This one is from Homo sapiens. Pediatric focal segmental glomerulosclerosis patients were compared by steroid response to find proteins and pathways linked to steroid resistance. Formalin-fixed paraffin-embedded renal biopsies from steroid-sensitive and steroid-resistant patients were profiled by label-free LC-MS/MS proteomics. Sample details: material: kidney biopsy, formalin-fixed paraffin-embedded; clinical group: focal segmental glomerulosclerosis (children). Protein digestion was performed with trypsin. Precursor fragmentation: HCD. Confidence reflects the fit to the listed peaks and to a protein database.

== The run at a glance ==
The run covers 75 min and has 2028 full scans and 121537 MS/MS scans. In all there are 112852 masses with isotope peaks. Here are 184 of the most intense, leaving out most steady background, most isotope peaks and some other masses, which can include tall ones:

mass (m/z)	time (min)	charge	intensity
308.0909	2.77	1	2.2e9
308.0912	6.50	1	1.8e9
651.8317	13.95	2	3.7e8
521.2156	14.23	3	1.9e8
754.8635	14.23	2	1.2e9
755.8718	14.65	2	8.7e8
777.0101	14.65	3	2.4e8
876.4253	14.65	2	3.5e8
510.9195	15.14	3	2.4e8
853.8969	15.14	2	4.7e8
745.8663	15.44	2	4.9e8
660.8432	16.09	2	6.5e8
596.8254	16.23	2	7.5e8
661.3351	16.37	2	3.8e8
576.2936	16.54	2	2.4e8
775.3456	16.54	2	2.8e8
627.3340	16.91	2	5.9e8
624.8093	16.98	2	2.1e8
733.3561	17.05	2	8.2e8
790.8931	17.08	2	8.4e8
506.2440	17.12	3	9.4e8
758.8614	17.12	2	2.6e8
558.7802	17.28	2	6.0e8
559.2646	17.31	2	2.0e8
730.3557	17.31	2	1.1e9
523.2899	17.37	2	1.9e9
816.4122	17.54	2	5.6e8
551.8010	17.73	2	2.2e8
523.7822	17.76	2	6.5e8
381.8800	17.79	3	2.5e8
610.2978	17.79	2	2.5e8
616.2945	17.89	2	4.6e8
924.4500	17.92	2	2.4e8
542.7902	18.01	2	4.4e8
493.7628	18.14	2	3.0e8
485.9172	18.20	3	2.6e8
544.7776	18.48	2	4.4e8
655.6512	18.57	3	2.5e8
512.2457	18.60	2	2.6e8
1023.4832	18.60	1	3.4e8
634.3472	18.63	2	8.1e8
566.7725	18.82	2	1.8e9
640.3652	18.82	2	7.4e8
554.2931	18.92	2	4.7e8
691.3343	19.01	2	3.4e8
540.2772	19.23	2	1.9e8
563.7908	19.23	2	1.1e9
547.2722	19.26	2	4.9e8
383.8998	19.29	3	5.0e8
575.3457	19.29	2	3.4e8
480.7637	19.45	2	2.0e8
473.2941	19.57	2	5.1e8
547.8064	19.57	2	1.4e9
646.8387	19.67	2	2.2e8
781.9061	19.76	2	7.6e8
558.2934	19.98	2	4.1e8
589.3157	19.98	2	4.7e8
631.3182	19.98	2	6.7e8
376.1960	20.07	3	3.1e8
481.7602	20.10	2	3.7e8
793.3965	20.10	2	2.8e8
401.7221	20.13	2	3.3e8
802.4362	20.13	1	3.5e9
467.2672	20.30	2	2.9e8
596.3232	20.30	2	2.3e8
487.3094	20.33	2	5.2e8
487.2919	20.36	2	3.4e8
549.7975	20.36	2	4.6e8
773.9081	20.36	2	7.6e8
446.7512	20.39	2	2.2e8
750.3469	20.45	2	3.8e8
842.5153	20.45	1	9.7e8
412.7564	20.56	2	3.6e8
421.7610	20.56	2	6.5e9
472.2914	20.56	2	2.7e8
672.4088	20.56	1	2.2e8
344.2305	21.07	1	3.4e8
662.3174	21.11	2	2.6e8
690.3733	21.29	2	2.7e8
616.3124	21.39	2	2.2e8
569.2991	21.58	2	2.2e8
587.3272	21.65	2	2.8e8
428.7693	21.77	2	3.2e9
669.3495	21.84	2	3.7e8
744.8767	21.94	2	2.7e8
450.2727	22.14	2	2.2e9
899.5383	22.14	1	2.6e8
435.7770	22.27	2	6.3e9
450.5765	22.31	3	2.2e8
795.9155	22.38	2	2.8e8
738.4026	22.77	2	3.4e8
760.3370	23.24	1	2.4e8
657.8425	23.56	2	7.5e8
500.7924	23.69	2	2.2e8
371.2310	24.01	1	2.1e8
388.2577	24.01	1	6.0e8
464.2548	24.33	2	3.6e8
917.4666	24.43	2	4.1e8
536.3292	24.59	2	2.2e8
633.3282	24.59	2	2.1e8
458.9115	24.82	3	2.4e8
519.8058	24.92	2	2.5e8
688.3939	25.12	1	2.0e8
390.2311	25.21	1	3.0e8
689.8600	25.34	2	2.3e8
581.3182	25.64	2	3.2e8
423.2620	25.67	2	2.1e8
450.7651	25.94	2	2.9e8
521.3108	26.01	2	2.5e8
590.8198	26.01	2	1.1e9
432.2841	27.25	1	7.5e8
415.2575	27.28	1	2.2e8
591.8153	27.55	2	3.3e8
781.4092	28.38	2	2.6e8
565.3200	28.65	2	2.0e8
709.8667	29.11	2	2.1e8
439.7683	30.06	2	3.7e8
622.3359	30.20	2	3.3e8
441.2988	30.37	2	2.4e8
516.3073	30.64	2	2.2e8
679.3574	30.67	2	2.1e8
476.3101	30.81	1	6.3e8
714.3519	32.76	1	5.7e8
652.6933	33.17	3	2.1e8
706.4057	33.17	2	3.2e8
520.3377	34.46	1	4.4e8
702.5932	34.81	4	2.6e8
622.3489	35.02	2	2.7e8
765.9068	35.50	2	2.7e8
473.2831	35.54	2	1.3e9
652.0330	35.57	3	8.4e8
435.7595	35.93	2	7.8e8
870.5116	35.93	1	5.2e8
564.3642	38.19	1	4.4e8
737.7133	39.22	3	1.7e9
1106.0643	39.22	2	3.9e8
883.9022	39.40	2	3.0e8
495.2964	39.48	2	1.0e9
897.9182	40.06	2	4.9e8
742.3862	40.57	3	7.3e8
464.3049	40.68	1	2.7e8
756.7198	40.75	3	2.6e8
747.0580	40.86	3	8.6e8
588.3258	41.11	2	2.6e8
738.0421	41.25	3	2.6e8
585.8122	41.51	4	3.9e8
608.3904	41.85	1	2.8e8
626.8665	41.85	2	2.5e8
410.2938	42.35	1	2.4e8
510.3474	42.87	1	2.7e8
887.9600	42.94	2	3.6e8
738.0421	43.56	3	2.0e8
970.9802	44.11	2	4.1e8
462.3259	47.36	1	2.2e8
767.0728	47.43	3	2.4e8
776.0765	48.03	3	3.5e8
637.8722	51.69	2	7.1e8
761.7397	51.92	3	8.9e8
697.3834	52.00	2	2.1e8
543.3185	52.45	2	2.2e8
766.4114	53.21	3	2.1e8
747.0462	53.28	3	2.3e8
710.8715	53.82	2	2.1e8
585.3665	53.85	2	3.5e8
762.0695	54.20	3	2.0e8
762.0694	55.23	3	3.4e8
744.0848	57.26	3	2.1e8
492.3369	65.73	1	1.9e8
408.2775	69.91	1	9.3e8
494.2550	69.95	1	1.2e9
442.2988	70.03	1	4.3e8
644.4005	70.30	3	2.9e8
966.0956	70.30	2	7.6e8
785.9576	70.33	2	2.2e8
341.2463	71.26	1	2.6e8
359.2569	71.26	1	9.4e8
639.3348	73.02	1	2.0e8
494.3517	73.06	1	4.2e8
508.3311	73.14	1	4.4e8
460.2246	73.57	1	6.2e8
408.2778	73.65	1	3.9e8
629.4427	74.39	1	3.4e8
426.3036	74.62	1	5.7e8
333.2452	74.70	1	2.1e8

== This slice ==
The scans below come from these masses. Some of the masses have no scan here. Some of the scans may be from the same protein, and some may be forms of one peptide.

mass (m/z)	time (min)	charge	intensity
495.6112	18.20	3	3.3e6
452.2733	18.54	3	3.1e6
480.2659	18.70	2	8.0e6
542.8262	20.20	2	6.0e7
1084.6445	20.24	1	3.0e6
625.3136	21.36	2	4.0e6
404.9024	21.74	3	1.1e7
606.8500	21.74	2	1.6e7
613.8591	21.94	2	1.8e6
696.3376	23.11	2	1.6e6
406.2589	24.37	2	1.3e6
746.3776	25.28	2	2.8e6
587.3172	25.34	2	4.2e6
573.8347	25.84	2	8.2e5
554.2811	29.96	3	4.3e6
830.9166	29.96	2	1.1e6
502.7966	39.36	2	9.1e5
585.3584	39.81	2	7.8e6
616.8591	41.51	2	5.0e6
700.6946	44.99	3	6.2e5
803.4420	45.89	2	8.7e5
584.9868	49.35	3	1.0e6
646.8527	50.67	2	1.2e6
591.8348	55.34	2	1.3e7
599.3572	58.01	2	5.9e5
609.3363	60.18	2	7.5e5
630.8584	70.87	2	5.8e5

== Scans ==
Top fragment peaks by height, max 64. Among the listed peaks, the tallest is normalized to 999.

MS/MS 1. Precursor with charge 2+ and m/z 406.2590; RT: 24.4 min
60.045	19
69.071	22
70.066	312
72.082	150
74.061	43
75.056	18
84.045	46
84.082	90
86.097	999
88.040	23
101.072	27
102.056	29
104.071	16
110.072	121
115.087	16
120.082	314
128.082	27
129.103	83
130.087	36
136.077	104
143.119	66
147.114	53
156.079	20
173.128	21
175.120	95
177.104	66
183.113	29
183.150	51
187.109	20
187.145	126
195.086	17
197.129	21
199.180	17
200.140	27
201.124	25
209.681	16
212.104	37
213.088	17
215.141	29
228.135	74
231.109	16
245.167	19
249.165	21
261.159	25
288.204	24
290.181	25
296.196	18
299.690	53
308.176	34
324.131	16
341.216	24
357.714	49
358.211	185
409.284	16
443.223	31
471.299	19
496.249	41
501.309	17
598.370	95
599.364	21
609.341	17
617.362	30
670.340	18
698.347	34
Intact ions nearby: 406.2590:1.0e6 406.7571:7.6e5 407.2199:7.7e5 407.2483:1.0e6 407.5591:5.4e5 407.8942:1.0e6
Best hit: NLLLPNK
Conf.: 0.50
Also possible: NLLLGPGK (0.45)
Different peptides fit this precursor.
Peak assignments for the leading candidate: 86.097 [imm L/I]; 70.066 [imm P]; 358.211 [y3]; 84.082 [imm K-NH3]; 129.103 [y1-H2O]; 228.135 [b2]; 147.114 [y1]; 212.104 [int. PN]; 130.087 [y1-NH3]; 200.140 [a2]; 261.159 [y2]; 341.216 [b3]; 471.299 [y4]

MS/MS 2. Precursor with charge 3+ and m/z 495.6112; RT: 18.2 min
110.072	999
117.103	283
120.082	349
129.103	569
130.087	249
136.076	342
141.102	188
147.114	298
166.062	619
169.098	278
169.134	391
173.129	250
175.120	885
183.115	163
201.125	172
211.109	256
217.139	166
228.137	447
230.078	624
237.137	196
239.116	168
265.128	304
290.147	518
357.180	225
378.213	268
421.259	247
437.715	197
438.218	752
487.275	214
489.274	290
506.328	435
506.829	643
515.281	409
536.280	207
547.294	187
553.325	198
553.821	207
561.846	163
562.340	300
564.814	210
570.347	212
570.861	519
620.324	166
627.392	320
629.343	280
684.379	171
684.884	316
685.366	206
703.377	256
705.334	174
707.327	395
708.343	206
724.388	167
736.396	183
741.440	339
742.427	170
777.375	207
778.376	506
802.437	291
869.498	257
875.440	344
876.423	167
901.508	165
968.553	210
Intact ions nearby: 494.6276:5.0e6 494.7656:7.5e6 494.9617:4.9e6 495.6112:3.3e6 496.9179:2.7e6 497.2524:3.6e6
Best hit: VQEVQVVGVK[Methyl]DDR
Conf.: 0.70
Also possible: VQEVQVVGVKD[Methyl]DR (0.15)
The fragments leave the site open.
Peak assignments for the leading candidate: 175.120 [y1]; 290.147 [y2]; 228.137 [b2]; 515.281 [y9++]; 802.437 [y7]; 629.343 [y11++]; 703.377 [y6]; 211.109 [b2-NH3]; 357.180 [b3]; 564.814 [y10++]; 685.366 [y6-H2O]; 684.379 [y12-H2O++]; 901.508 [y8]

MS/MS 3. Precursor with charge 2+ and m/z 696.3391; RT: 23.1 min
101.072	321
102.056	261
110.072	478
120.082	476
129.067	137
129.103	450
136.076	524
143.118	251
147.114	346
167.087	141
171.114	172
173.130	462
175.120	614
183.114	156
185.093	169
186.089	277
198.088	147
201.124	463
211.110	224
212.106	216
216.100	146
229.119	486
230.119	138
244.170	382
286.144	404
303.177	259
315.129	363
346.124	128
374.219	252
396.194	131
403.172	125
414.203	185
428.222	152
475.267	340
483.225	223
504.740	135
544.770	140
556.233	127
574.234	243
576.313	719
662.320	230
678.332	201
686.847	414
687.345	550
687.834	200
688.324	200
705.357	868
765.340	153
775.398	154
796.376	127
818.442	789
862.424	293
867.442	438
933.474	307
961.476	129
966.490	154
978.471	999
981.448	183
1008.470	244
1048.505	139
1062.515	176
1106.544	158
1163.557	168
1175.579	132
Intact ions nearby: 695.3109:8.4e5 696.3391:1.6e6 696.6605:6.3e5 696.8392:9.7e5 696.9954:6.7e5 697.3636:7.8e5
Best hit: [Formyl]-TVGQC[Carbamidomethyl]LETTAQR
Conf.: 0.85
Peak assignments: 978.471 [y8]; 705.357 [y6]; 818.442 [y7]; 576.313 [y5]; 175.120 [y1]; 687.345 [y6-H2O]; 229.119 [b2]; 201.124 [a2]; 286.144 [b3]; 475.267 [y4]; 101.072 [imm Q]; 186.089 [int. GQ]; 102.056 [a1]; 303.177 [y2]; 374.219 [y3]; 574.234 [b5]; 211.110 [b2-H2O]; 687.834 [precursor-NH3++]; 688.324 [y6-NH3]; 414.203 [b4]; 1163.557 [y10]; 1106.544 [y9]; 544.770 [y9-H2O++]; 396.194 [b4-H2O]; 556.233 [b5-H2O]

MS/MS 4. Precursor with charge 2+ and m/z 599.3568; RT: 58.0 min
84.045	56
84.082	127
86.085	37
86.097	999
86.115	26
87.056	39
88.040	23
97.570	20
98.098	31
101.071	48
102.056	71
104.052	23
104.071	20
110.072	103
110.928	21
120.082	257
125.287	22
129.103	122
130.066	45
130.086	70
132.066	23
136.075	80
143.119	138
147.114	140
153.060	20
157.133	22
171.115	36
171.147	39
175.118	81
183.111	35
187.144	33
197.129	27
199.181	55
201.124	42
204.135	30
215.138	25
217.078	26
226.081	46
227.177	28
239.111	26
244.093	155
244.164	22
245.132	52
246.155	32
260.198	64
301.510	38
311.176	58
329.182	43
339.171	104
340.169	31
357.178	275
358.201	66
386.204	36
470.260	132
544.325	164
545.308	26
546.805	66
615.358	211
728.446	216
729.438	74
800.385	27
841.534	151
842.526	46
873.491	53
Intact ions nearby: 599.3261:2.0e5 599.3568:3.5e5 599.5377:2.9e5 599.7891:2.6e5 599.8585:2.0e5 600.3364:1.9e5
Best hit: [Formyl]-NTLLIAGLQAR
Conf.: 0.85
Peak assignments: 86.097 [imm L/I]; 357.178 [b3]; 728.446 [y7]; 615.358 [y6]; 544.325 [y5]; 244.093 [b2]; 841.534 [y8]; 143.119 [int. GL-CO]; 470.260 [b4]; 339.171 [b3-H2O]; 175.118 [y1]; 84.045 [imm Q-NH3]; 199.181 [int. LL-CO]; 101.071 [imm Q]; 226.081 [b2-H2O]; 329.182 [a3]; 87.056 [imm N]; 171.115 [int. GL]; 187.144 [int. TL-CO]; 246.155 [y2]; 227.177 [int. LL]; 197.129 [int. TL-H2O]; 215.138 [int. TL]

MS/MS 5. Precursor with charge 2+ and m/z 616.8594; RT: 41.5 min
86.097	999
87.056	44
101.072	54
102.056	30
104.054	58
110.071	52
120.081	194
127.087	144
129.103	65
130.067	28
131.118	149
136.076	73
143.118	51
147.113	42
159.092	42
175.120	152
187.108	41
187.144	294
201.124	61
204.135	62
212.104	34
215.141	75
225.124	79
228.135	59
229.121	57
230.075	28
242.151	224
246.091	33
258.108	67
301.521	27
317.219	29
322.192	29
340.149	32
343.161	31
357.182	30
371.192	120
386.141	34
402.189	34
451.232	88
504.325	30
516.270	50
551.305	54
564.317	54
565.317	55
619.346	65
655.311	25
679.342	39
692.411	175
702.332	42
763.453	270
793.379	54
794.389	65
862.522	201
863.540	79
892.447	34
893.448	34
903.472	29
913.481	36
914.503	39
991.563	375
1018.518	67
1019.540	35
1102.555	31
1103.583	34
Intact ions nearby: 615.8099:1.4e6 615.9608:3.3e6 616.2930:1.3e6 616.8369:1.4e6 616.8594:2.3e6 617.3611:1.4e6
Best hit: IQEVAGSLIFR
Conf.: 0.99
Peak assignments: 86.097 [imm L/I]; 991.563 [y9]; 763.453 [y7]; 242.151 [b2]; 862.522 [y8]; 120.081 [imm F]; 692.411 [y6]; 175.120 [y1]; 371.192 [b3]; 225.124 [b2-NH3]; 258.108 [int. QE]; 201.124 [int. SL]; 228.135 [int. VAG]; 229.121 [int. EV]; 101.072 [imm Q]; 551.305 [y10-H2O++]; 357.182 [int. QEV]; 102.056 [imm E]; 322.192 [y2]

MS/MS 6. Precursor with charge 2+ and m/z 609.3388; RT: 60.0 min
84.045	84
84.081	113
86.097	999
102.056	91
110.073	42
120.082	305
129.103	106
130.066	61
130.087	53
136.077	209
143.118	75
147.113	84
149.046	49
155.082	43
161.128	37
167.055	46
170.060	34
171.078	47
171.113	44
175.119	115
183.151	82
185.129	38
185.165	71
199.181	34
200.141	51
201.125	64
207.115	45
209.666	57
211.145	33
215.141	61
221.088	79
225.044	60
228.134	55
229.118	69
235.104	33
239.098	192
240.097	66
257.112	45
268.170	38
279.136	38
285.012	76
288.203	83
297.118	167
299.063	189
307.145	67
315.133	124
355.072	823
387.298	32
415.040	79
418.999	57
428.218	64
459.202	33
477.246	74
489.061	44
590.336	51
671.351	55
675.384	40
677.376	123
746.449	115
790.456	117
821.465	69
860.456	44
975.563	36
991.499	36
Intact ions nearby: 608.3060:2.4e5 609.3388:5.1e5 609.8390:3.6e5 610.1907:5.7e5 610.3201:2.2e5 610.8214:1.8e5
Best hit: [Formyl]-AASGLLSIGLC[Carbamidomethyl]K
Conf.: 0.90
Peak assignments: 86.097 [imm L/I]; 297.118 [b4-H2O]; 315.133 [b4]; 677.376 [y6]; 790.456 [y7]; 84.081 [imm K-NH3]; 129.103 [y1-H2O]; 147.113 [y1]; 477.246 [y4]; 307.145 [y2]; 240.097 [b3-H2O]; 428.218 [b5]; 130.087 [y1-NH3]; 590.336 [y5]; 171.078 [b2]

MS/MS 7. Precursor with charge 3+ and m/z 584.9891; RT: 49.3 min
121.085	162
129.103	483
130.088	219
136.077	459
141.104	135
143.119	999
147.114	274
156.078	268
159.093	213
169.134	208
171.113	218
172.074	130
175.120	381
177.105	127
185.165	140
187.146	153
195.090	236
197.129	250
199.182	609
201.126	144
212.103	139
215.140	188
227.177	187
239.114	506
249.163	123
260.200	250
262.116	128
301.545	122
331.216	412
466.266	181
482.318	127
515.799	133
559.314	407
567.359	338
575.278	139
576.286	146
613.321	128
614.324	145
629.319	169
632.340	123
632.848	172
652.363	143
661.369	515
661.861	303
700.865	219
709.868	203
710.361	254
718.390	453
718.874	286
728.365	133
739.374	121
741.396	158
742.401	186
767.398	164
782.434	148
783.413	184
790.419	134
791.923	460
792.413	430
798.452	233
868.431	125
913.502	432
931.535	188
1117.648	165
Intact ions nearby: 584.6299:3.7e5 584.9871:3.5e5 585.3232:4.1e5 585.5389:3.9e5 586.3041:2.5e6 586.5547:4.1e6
Best hit: GIFNGFSVTLK[Methyl]EDGVR
Conf.: 0.85
Peak assignments: 143.119 [a2]; 661.369 [y12++]; 791.923 [y14++]; 718.390 [y13++]; 913.502 [y8-H2O]; 559.314 [y10++]; 175.120 [y1]; 171.113 [b2]; 709.868 [y13-NH3++]; 931.535 [y8]; 783.413 [y14-NH3++]; 466.266 [y8++]; 632.848 [y11++]; 652.363 [y12-H2O++]; 575.278 [y5]; 515.799 [y9++]

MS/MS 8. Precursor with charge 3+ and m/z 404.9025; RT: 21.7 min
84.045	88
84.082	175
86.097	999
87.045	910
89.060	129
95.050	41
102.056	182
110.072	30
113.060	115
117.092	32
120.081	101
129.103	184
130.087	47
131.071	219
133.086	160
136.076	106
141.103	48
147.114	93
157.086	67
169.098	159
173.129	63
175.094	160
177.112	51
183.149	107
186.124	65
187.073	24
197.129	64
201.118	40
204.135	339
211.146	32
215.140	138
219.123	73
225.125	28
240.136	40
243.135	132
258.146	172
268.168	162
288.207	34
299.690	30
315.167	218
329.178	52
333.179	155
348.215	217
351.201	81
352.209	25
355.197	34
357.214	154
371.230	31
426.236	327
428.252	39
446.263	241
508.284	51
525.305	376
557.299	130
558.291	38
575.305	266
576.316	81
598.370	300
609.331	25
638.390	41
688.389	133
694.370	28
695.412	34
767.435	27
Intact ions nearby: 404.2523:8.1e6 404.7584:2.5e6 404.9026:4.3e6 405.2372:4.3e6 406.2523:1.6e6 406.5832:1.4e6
Best hit: KEPAVLELEGK
Conf.: 0.99
Peak assignments: 86.097 [imm L/I]; 525.305 [b5]; 204.135 [y2]; 426.236 [b4]; 575.305 [y5]; 446.263 [y4]; 315.167 [y3-H2O]; 129.103 [y1-H2O]; 102.056 [imm E]; 84.082 [imm K-NH3]; 258.146 [b2]; 268.168 [int. PAV]; 169.098 [b3-H2O++]; 333.179 [y3]; 215.140 [int. LE-CO]; 688.389 [y6]; 243.135 [int. LE]; 557.299 [y5-H2O]; 147.114 [y1]; 84.045 [imm E-H2O]; 186.124 [y2-H2O]; 130.087 [y1-NH3]; 638.390 [b6]; 240.136 [b2-H2O]; 428.252 [y4-H2O]; 355.197 [b3]; 225.125 [int. LE-H2O]; 767.435 [b7]; 187.073 [int. EG]

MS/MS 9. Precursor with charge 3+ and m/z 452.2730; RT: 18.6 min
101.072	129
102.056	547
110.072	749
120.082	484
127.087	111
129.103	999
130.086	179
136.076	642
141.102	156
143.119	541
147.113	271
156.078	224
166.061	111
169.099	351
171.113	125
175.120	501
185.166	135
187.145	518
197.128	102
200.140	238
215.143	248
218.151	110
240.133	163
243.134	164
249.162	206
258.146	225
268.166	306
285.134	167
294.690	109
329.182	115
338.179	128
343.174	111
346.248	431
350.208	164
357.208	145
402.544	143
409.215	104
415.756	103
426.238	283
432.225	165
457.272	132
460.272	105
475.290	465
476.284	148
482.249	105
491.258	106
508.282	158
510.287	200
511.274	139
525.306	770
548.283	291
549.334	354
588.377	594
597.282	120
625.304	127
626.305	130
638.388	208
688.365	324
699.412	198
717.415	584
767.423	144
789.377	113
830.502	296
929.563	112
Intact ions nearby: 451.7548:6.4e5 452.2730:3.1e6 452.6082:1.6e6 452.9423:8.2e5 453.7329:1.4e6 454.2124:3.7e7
Compared with scan 8, the neutral mass is about 142.11 Da heavier. Shared peaks include that scan's b2, b4, b5, b6, b7 and y1. Shifted by that mass: that scan's y2 to 346.248 (y3 here), y3 to 475.290 (y4 here), y4 to 588.377 (y5 here), y5 to 717.415 (y6 here), y6 to 830.502 (y7 here).
Best hit: KEPAVLELEGK[Methyl]K
Conf.: 0.85
Peak assignments: 129.103 [y1-H2O]; 525.306 [b5]; 588.377 [y5]; 717.415 [y6]; 102.056 [imm E]; 475.290 [y4]; 346.248 [y3]; 549.334 [y10++]; 169.099 [b3-H2O++]; 268.166 [int. PAV]; 830.502 [y7]; 426.238 [b4]; 147.113 [y1]; 258.146 [b2]; 638.388 [b6]; 699.412 [y6-H2O]; 130.086 [y1-NH3]; 350.208 [y6-H2O++]; 240.133 [b2-H2O]; 508.282 [b5-NH3]; 767.423 [b7]; 457.272 [y4-H2O]; 329.182 [int. EGK[Methyl]]; 929.563 [y8]; 294.690 [y5++]; 409.215 [b4-NH3]; 415.756 [y7++]

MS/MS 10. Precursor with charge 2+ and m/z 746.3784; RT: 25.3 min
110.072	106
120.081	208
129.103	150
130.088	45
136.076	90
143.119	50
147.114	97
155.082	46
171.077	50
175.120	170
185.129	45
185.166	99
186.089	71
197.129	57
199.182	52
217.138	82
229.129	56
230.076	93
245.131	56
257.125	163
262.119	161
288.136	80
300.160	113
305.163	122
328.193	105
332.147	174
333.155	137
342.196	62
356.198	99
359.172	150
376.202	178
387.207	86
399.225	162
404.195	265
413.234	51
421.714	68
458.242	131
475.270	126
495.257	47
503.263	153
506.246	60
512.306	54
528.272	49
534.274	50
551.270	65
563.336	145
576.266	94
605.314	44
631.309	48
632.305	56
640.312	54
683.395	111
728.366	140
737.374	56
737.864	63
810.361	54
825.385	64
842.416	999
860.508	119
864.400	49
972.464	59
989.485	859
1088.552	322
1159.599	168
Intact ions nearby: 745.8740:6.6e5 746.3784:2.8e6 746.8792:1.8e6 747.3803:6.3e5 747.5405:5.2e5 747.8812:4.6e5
Best hit: FGGAAVFPNQEQAR
Conf.: 0.99
Peak assignments: 842.416 [y7]; 989.485 [b10]; 1088.552 [y9]; 404.195 [b5]; 120.081 [imm F]; 376.202 [a5]; 175.120 [y1]; 1159.599 [y10]; 257.125 [int. GGAA]; 262.119 [b3]; 503.263 [b6]; 359.172 [int. FPN]; 333.155 [b4]; 458.242 [int. VFPN]; 475.270 [a6]; 305.163 [a4]; 186.089 [int. GGA]; 421.714 [y7++]; 825.385 [y7-NH3]; 737.864 [precursor-NH3++]; 972.464 [b10-NH3]; 229.129 [y2-NH3]; 245.131 [int. FP]; 737.374 [precursor-H2O++]; 631.309 [y5]

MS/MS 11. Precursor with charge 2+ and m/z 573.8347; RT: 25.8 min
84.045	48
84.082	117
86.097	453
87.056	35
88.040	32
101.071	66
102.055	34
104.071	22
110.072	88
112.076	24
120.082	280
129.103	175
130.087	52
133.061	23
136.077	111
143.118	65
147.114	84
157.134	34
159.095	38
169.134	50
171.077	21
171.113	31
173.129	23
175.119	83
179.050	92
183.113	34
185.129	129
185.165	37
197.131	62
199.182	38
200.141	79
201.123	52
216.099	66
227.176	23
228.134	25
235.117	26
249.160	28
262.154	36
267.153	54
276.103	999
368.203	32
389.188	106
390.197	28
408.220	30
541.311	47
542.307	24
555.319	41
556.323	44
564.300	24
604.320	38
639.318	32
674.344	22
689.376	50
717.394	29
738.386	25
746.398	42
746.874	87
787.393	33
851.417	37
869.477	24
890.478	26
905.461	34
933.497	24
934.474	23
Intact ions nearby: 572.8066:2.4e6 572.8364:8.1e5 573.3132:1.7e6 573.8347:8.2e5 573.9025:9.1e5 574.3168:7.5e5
Best hit: no peptide assigned

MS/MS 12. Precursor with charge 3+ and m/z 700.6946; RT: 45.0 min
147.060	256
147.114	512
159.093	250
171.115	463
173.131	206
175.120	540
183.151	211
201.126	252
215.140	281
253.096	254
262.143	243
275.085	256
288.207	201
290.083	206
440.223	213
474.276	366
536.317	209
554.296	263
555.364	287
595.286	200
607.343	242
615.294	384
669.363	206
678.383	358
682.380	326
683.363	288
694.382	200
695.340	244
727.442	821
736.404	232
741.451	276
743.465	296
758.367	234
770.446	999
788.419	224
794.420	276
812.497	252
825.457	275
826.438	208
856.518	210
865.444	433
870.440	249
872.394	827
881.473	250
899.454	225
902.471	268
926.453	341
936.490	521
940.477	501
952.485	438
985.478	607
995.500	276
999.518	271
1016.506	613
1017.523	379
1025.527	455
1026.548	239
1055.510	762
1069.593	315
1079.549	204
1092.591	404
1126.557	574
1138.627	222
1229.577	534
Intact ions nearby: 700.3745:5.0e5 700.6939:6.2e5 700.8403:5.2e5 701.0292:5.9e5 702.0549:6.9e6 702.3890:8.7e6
Best hit: [Formyl]-GATLSHYNIVNNSNILGER
Conf.: 0.75
Also possible: GAT[Formyl]LSHYNIVNNSNILGER (0.05)
The fragments leave the site open.
Peak assignments for the leading candidate: 872.394 [b8]; 1016.506 [y9]; 985.478 [b9]; 175.120 [y1]; 865.444 [y15++]; 474.276 [y4]; 999.518 [y18-NH3++]; 902.471 [y8]; 870.440 [b16++]; 788.419 [y7]; 595.286 [b6]

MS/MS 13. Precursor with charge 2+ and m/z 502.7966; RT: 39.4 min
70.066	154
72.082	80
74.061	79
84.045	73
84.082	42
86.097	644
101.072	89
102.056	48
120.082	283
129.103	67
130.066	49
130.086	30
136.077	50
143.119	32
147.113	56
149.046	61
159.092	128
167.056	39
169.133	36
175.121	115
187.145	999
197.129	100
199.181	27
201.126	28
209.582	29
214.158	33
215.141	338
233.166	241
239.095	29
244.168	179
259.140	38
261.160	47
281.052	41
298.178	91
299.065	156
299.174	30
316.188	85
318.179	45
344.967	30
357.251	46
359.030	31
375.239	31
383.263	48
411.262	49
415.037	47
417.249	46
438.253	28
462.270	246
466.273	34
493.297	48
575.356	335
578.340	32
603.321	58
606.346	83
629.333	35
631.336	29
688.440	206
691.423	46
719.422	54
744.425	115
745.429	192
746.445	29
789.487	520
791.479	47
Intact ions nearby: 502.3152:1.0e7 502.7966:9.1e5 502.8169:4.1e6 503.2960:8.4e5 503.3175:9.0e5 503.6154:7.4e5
Best hit: FILNALGEK
Conf.: 0.30
Peak assignments: 86.097 [imm L/I]; 120.082 [imm F]; 233.166 [a2]; 744.425 [y7]; 84.045 [imm E-H2O]; 129.103 [y1-H2O]; 147.113 [y1]; 102.056 [imm E]; 261.160 [b2]; 84.082 [imm K-NH3]; 130.086 [y1-NH3]; 299.174 [int. LNA]; 631.336 [y6]
Probably mixed in: TLTLLSVTR (2+), giving 175.121 [y1]; 215.141 [b2]; 316.188 [b3]; 462.270 [y4]; 688.440 [y6]; 789.487 [y7]

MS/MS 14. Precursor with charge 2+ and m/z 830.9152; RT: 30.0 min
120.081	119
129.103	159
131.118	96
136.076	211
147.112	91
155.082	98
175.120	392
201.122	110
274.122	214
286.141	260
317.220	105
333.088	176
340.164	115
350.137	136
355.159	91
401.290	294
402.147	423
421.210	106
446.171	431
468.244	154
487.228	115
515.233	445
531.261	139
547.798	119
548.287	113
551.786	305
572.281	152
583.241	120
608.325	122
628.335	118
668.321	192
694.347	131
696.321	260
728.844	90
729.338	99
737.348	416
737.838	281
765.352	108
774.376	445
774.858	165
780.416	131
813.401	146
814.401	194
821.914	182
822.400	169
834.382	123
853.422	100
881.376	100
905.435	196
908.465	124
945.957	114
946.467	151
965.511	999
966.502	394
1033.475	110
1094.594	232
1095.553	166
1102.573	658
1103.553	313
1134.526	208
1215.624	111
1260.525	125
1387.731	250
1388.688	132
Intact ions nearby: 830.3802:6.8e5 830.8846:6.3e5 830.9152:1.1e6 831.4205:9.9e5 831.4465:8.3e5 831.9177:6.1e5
Best hit: IC[Carbamidomethyl]GDIHGQYTDLLR
Conf.: 0.99
Peak assignments: 965.511 [y8]; 1102.573 [y9]; 774.376 [y13++]; 446.171 [b4]; 175.120 [y1]; 551.786 [y9++]; 401.290 [y3]; 286.141 [int. GDI]; 696.321 [b6]; 274.122 [b2]; 136.076 [imm Y]; 668.321 [a6]; 821.914 [precursor-H2O++]; 333.088 [int. C[Carbamidomethyl]GD]; 822.400 [precursor-NH3++]; 780.416 [y6]; 694.347 [y12++]; 1260.525 [b11]; 608.325 [y10++]; 1215.624 [y10]; 765.352 [y13-H2O++]; 881.376 [b8]
Probably mixed in: GEPGGQTQAFDFYSR (2+), giving 572.281 [y4]; 834.382 [y6]; 1033.475 [y8]; 1134.526 [y9]

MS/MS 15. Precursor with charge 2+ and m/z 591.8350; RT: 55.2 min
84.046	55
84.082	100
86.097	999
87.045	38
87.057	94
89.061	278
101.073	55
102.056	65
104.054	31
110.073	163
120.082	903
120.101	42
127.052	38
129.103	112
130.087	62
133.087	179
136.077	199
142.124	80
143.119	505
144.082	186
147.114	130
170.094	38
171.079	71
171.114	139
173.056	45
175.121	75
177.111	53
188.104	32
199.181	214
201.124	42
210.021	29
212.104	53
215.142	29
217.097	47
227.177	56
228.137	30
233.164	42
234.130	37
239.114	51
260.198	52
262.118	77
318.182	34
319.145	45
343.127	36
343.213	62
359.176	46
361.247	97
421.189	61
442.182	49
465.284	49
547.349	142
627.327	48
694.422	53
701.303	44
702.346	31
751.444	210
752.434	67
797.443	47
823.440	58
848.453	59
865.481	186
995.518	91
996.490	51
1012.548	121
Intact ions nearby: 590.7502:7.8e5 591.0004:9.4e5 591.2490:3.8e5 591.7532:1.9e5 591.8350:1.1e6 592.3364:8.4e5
Best hit: GIFNGFSVTLK
Conf.: 0.99
Peak assignments: 86.097 [imm L/I]; 120.082 [imm F]; 143.119 [a2]; 751.444 [y7]; 865.481 [y8]; 547.349 [y5]; 171.114 [b2]; 147.114 [y1]; 1012.548 [y9]; 129.103 [y1-H2O]; 84.082 [imm K-NH3]; 361.247 [y3]; 87.057 [imm N]; 995.518 [y9-NH3]; 262.118 [int. FN]; 130.087 [y1-NH3]; 848.453 [y8-NH3]; 694.422 [y6]; 260.198 [y2]; 319.145 [int. FNG]; 201.124 [int. VT]; 318.182 [b3]; 215.142 [int. TL]

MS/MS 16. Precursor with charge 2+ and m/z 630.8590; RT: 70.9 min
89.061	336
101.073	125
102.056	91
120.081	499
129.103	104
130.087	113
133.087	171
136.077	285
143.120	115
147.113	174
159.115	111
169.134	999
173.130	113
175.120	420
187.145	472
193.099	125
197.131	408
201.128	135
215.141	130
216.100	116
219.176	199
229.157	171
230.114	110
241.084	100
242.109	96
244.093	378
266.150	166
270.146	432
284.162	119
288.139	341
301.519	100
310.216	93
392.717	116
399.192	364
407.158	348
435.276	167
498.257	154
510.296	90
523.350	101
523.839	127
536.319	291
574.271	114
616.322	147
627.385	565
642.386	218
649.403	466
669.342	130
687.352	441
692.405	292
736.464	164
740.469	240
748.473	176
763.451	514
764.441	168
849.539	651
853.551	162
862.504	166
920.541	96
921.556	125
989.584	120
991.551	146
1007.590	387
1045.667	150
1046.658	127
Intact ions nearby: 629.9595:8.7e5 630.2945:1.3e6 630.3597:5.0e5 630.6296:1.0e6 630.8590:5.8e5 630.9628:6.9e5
Relative to scan 5, this peptide measures about 28.00 Da heavier. The peaks in common include scan 5's y1, y6, y7, y8 and y9. Moved by the same mass: that scan's b2 to 270.146, b3 to 399.192.
Best hit: [Formyl]-IQEVAGSLIFR
Conf.: 0.90
Peak assignments: 763.451 [y7]; 120.081 [imm F]; 270.146 [b2]; 175.120 [y1]; 399.192 [b3]; 692.405 [y6]; 435.276 [y3]; 862.504 [y8]; 498.257 [b4]; 991.551 [y9]; 101.073 [imm Q]; 216.100 [int. AGS]; 102.056 [imm E]

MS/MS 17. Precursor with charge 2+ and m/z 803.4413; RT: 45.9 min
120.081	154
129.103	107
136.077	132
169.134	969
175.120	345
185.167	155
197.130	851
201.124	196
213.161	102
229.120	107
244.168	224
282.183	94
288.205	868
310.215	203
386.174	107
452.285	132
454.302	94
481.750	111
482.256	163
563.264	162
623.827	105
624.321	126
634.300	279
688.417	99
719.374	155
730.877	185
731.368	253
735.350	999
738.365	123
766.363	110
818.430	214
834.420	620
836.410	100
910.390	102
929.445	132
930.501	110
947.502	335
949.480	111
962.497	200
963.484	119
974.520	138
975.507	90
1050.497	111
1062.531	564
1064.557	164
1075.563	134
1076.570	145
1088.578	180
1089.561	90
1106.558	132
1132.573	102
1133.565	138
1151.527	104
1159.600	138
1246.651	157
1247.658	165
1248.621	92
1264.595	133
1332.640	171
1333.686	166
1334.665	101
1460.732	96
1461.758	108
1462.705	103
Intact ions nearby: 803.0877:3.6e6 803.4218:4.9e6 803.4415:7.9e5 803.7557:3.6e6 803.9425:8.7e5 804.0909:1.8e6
Best hit: LSVFANGVVTSIQDR
Conf.: 0.90
Peak assignments: 175.120 [y1]; 818.430 [y7]; 201.124 [b2]; 1088.578 [y10]; 719.374 [y6]; 120.081 [imm F]; 1076.570 [b11 iso1]; 974.520 [y9]; 1159.600 [y11]; 1075.563 [b11]; 738.365 [y14-NH3++]; 282.183 [b3-H2O]

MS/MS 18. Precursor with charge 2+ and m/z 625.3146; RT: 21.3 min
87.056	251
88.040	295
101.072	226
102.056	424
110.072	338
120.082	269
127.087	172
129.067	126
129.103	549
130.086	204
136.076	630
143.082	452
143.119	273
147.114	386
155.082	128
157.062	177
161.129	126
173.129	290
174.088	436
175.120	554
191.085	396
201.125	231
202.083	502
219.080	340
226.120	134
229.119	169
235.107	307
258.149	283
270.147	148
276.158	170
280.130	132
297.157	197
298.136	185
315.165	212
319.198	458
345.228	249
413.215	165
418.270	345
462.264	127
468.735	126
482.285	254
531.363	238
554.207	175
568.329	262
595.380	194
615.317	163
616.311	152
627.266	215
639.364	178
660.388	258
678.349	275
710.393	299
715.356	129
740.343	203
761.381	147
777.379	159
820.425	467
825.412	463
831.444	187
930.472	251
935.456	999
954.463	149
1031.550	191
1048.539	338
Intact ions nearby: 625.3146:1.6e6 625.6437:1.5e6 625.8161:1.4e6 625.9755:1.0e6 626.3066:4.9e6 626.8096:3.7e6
Best hit: not identified

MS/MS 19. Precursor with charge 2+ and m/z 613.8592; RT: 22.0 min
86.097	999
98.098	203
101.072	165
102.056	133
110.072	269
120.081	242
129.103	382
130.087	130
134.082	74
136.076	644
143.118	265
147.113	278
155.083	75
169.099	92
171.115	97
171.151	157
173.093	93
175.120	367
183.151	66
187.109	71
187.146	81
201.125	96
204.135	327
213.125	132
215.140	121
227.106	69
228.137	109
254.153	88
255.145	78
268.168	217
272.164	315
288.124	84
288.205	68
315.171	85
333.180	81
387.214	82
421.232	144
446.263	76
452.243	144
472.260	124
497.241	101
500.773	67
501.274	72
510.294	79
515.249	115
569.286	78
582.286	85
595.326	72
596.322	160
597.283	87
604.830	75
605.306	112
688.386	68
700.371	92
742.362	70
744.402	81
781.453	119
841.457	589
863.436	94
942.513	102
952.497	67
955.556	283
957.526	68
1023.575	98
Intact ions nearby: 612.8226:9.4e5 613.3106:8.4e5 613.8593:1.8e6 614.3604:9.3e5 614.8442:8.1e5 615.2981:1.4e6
Relative to scan 8, this peptide measures about 14.02 Da heavier. Recurring here: scan 8's y1, y2, y3, y4 and y6. Shifted by that mass: that scan's b2 to 272.164, b7 to 781.453.
Best hit: K[Methyl]EPAVLELEGK
Conf.: 0.85
Also possible: KE[Methyl]PAVLELEGK (0.05)
The fragments leave the site open.
Peak assignments for the leading candidate: 86.097 [imm L/I]; 841.457 [y8-NH3]; 129.103 [y1-H2O]; 204.135 [y2]; 272.164 [b2]; 955.556 [y9]; 147.113 [y1]; 268.168 [int. PAV]; 421.232 [y8-NH3++]; 102.056 [imm E]; 130.087 [y1-NH3]; 781.453 [b7]; 1023.575 [b9]; 254.153 [b2-H2O]; 315.171 [y3-H2O]; 333.180 [y3]; 510.294 [int. PAVLE]; 446.263 [y4]; 187.109 [y2-NH3]; 688.386 [y6]

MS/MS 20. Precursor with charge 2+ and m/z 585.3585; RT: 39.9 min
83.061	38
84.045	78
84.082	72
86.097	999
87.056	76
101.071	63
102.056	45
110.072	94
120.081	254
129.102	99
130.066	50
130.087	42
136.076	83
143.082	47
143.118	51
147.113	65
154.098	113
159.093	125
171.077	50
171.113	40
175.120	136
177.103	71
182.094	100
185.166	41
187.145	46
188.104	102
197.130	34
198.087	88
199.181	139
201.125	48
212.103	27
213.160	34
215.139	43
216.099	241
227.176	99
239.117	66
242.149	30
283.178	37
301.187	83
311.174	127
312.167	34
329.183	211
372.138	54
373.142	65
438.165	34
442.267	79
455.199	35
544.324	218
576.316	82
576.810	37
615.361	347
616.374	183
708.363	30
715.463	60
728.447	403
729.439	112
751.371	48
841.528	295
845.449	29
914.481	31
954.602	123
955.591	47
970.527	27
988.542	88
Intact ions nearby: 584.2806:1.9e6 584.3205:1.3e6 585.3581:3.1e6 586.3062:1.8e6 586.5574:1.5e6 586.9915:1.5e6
Relative to scan 4, this peptide measures about 28.00 Da lighter. Shared peaks include that scan's y1, y5, y6, y7 and y8. Moved by the same mass: that scan's b2 to 216.099, b3 to 329.183, b4 to 442.267.
Best hit: NTLLIAGLQAR
Conf.: 0.99
Peak assignments: 86.097 [imm L/I]; 728.447 [y7]; 615.361 [y6]; 841.528 [y8]; 216.099 [b2]; 544.324 [y5]; 329.183 [b3]; 199.181 [int. LL-CO]; 175.120 [y1]; 311.174 [b3-H2O]; 188.104 [a2]; 227.176 [int. LL]; 198.087 [b2-H2O]; 301.187 [a3]; 442.267 [b4]; 84.045 [imm Q-NH3]; 87.056 [a1]; 101.071 [imm Q]; 143.118 [int. GL-CO]; 187.145 [int. TL-CO]; 215.139 [int. TL]; 171.113 [int. GL]; 197.130 [int. TL-H2O]; 242.149 [int. LQ]

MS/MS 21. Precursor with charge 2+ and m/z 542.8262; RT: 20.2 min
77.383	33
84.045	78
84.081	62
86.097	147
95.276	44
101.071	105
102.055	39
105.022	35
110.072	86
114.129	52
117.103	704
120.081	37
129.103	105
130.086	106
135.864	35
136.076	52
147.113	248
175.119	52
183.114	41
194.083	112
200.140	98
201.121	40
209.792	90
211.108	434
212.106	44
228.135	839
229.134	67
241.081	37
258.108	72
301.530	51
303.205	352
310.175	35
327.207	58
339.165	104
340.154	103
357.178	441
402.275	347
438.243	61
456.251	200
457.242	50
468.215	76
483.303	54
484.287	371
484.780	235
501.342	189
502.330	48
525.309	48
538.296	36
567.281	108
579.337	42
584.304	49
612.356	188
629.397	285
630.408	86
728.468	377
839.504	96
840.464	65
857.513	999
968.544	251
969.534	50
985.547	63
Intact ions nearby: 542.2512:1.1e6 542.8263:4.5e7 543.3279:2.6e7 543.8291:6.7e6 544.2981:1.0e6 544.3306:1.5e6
Best hit: VQEVQVVGVK
Conf.: 0.99
Peak assignments: 857.513 [y8]; 228.135 [b2]; 357.178 [b3]; 211.108 [b2-NH3]; 728.468 [y7]; 484.287 [y9-H2O++]; 303.205 [y3]; 402.275 [y4]; 629.397 [y6]; 968.544 [y9-NH3]; 147.113 [y1]; 484.780 [y9-NH3++]; 456.251 [b4]; 501.342 [y5]; 567.281 [b5-NH3]; 130.086 [y1-NH3]; 129.103 [y1-H2O]; 101.071 [imm Q]; 339.165 [b3-H2O]; 340.154 [b3-NH3]; 200.140 [a2]; 839.504 [y8-H2O]; 84.045 [imm E-H2O]; 258.108 [int. QE]; 84.081 [imm K-NH3]; 438.243 [b4-H2O]; 584.304 [b5]; 102.055 [imm E]

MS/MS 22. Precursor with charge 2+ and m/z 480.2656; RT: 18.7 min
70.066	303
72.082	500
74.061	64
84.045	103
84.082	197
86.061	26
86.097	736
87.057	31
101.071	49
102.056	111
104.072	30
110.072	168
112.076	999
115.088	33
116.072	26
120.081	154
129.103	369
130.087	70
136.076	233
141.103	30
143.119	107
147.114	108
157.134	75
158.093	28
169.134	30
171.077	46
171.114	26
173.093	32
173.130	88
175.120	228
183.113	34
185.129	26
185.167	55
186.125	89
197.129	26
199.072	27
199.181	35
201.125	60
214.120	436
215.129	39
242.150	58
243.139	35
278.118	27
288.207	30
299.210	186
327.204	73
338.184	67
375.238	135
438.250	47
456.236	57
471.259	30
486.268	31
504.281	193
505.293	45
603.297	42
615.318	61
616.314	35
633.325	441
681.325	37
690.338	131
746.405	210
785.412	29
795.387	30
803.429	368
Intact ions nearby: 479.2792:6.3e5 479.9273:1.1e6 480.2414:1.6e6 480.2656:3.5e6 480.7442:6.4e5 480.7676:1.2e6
Best hit: K[Formyl]GIEESLR
Conf.: 0.90
Peak assignments: 86.097 [imm L/I]; 633.325 [y5]; 214.120 [b2]; 129.103 [a1]; 803.429 [y7]; 175.120 [y1]; 746.405 [y6]; 504.281 [y4]; 299.210 [a3]; 375.238 [y3]; 102.056 [imm E]; 143.119 [int. GI-CO]; 84.045 [imm E-H2O]; 186.125 [a2]; 173.130 [int. SL-CO]; 327.204 [b3]; 615.318 [y5-H2O]; 201.125 [int. SL]; 183.113 [int. SL-H2O]; 486.268 [y4-H2O]; 288.207 [y2]; 471.259 [precursor-H2O++]; 785.412 [b7]; 158.093 [y1-NH3]; 171.114 [int. GI]

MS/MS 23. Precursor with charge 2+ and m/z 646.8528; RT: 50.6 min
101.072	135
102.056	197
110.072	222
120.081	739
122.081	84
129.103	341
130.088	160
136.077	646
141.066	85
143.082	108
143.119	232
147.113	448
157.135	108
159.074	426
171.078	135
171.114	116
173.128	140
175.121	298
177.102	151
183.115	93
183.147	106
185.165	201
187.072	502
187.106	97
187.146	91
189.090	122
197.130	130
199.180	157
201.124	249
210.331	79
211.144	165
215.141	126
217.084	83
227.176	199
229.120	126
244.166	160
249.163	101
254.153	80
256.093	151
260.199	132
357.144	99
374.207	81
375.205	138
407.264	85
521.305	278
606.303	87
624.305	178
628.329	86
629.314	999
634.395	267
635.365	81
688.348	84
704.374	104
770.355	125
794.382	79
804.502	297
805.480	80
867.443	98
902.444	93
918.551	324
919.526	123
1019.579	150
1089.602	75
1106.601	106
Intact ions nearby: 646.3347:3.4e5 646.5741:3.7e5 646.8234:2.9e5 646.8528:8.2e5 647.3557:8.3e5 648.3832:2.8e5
Best hit: DASTNGLINFIK
Conf.: 0.99
Peak assignments: 120.081 [imm F]; 187.072 [b2]; 147.113 [y1]; 159.074 [a2]; 129.103 [y1-H2O]; 918.551 [y8]; 804.502 [y7]; 521.305 [y4]; 634.395 [y5]; 130.088 [y1-NH3]; 256.093 [b3-H2O]; 1019.579 [y9]; 375.205 [int. INF]; 260.199 [y2]; 1106.601 [y10]; 357.144 [b4-H2O]; 407.264 [y3]; 1089.602 [y10-NH3]

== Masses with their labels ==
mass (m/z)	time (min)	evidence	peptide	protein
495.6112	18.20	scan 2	VQEVQVVGVK[Methyl]DDR (site uncertain)	ACSF2
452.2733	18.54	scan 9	KEPAVLELEGK[Methyl]K	CAP1
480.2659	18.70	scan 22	K[Formyl]GIEESLR	HADH
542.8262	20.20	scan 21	VQEVQVVGVK	ACSF2
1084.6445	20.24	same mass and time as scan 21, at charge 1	VQEVQVVGVK	ACSF2
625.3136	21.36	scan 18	unknown	-
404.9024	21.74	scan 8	KEPAVLELEGK	CAP1
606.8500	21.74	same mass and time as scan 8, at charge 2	KEPAVLELEGK	CAP1
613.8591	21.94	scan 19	K[Methyl]EPAVLELEGK (site uncertain)	CAP1
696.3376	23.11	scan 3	[Formyl]-TVGQC[Carbamidomethyl]LETTAQR	ACSF2
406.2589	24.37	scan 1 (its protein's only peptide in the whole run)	NLLLPNK (uncertain)	BCORL1, if the peptide is right (rests on one peptide)
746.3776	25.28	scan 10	FGGAAVFPNQEQAR	TYMP
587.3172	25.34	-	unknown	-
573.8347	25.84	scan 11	unknown	-
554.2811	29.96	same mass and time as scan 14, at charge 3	IC[Carbamidomethyl]GDIHGQYTDLLR	PPP1CB
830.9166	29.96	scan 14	IC[Carbamidomethyl]GDIHGQYTDLLR	PPP1CB
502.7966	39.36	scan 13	FILNALGEK (only a guess)	VARS2, if the peptide is right
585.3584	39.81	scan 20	NTLLIAGLQAR	DDOST
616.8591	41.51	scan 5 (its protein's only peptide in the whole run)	IQEVAGSLIFR	RETN (rests on one peptide)
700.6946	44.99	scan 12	[Formyl]-GATLSHYNIVNNSNILGER (uncertain)	ACSF2, if the peptide is right
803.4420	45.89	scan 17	LSVFANGVVTSIQDR	ARFGAP3
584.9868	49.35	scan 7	GIFNGFSVTLK[Methyl]EDGVR	SLC25A3
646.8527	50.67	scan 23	DASTNGLINFIK	GPI
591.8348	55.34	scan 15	GIFNGFSVTLK	SLC25A3
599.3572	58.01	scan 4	[Formyl]-NTLLIAGLQAR	DDOST
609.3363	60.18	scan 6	[Formyl]-AASGLLSIGLC[Carbamidomethyl]K	ACSF2
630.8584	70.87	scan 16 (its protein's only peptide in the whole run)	[Formyl]-IQEVAGSLIFR	RETN (rests on one peptide)

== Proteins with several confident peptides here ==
- Scans 2, 3, 6 and 21: 4 peptides of Medium-chain acyl-CoA ligase ACSF2, mitochondrial (ACSF2, Q96CM8). These scans cover residues 73-84, 112-123 and 535-547 of its 615 residues. Scan 12 may belong here too.
- Scans 7 and 15: 2 peptides of Solute carrier family 25 member 3 (SLC25A3, Q00325). These scans cover residues 102-117 of its 362 residues.
- Scans 8, 9 and 19: 2 peptides of Adenylyl cyclase-associated protein 1 (CAP1, Q01518). These scans cover residues 317-328 of its 475 residues.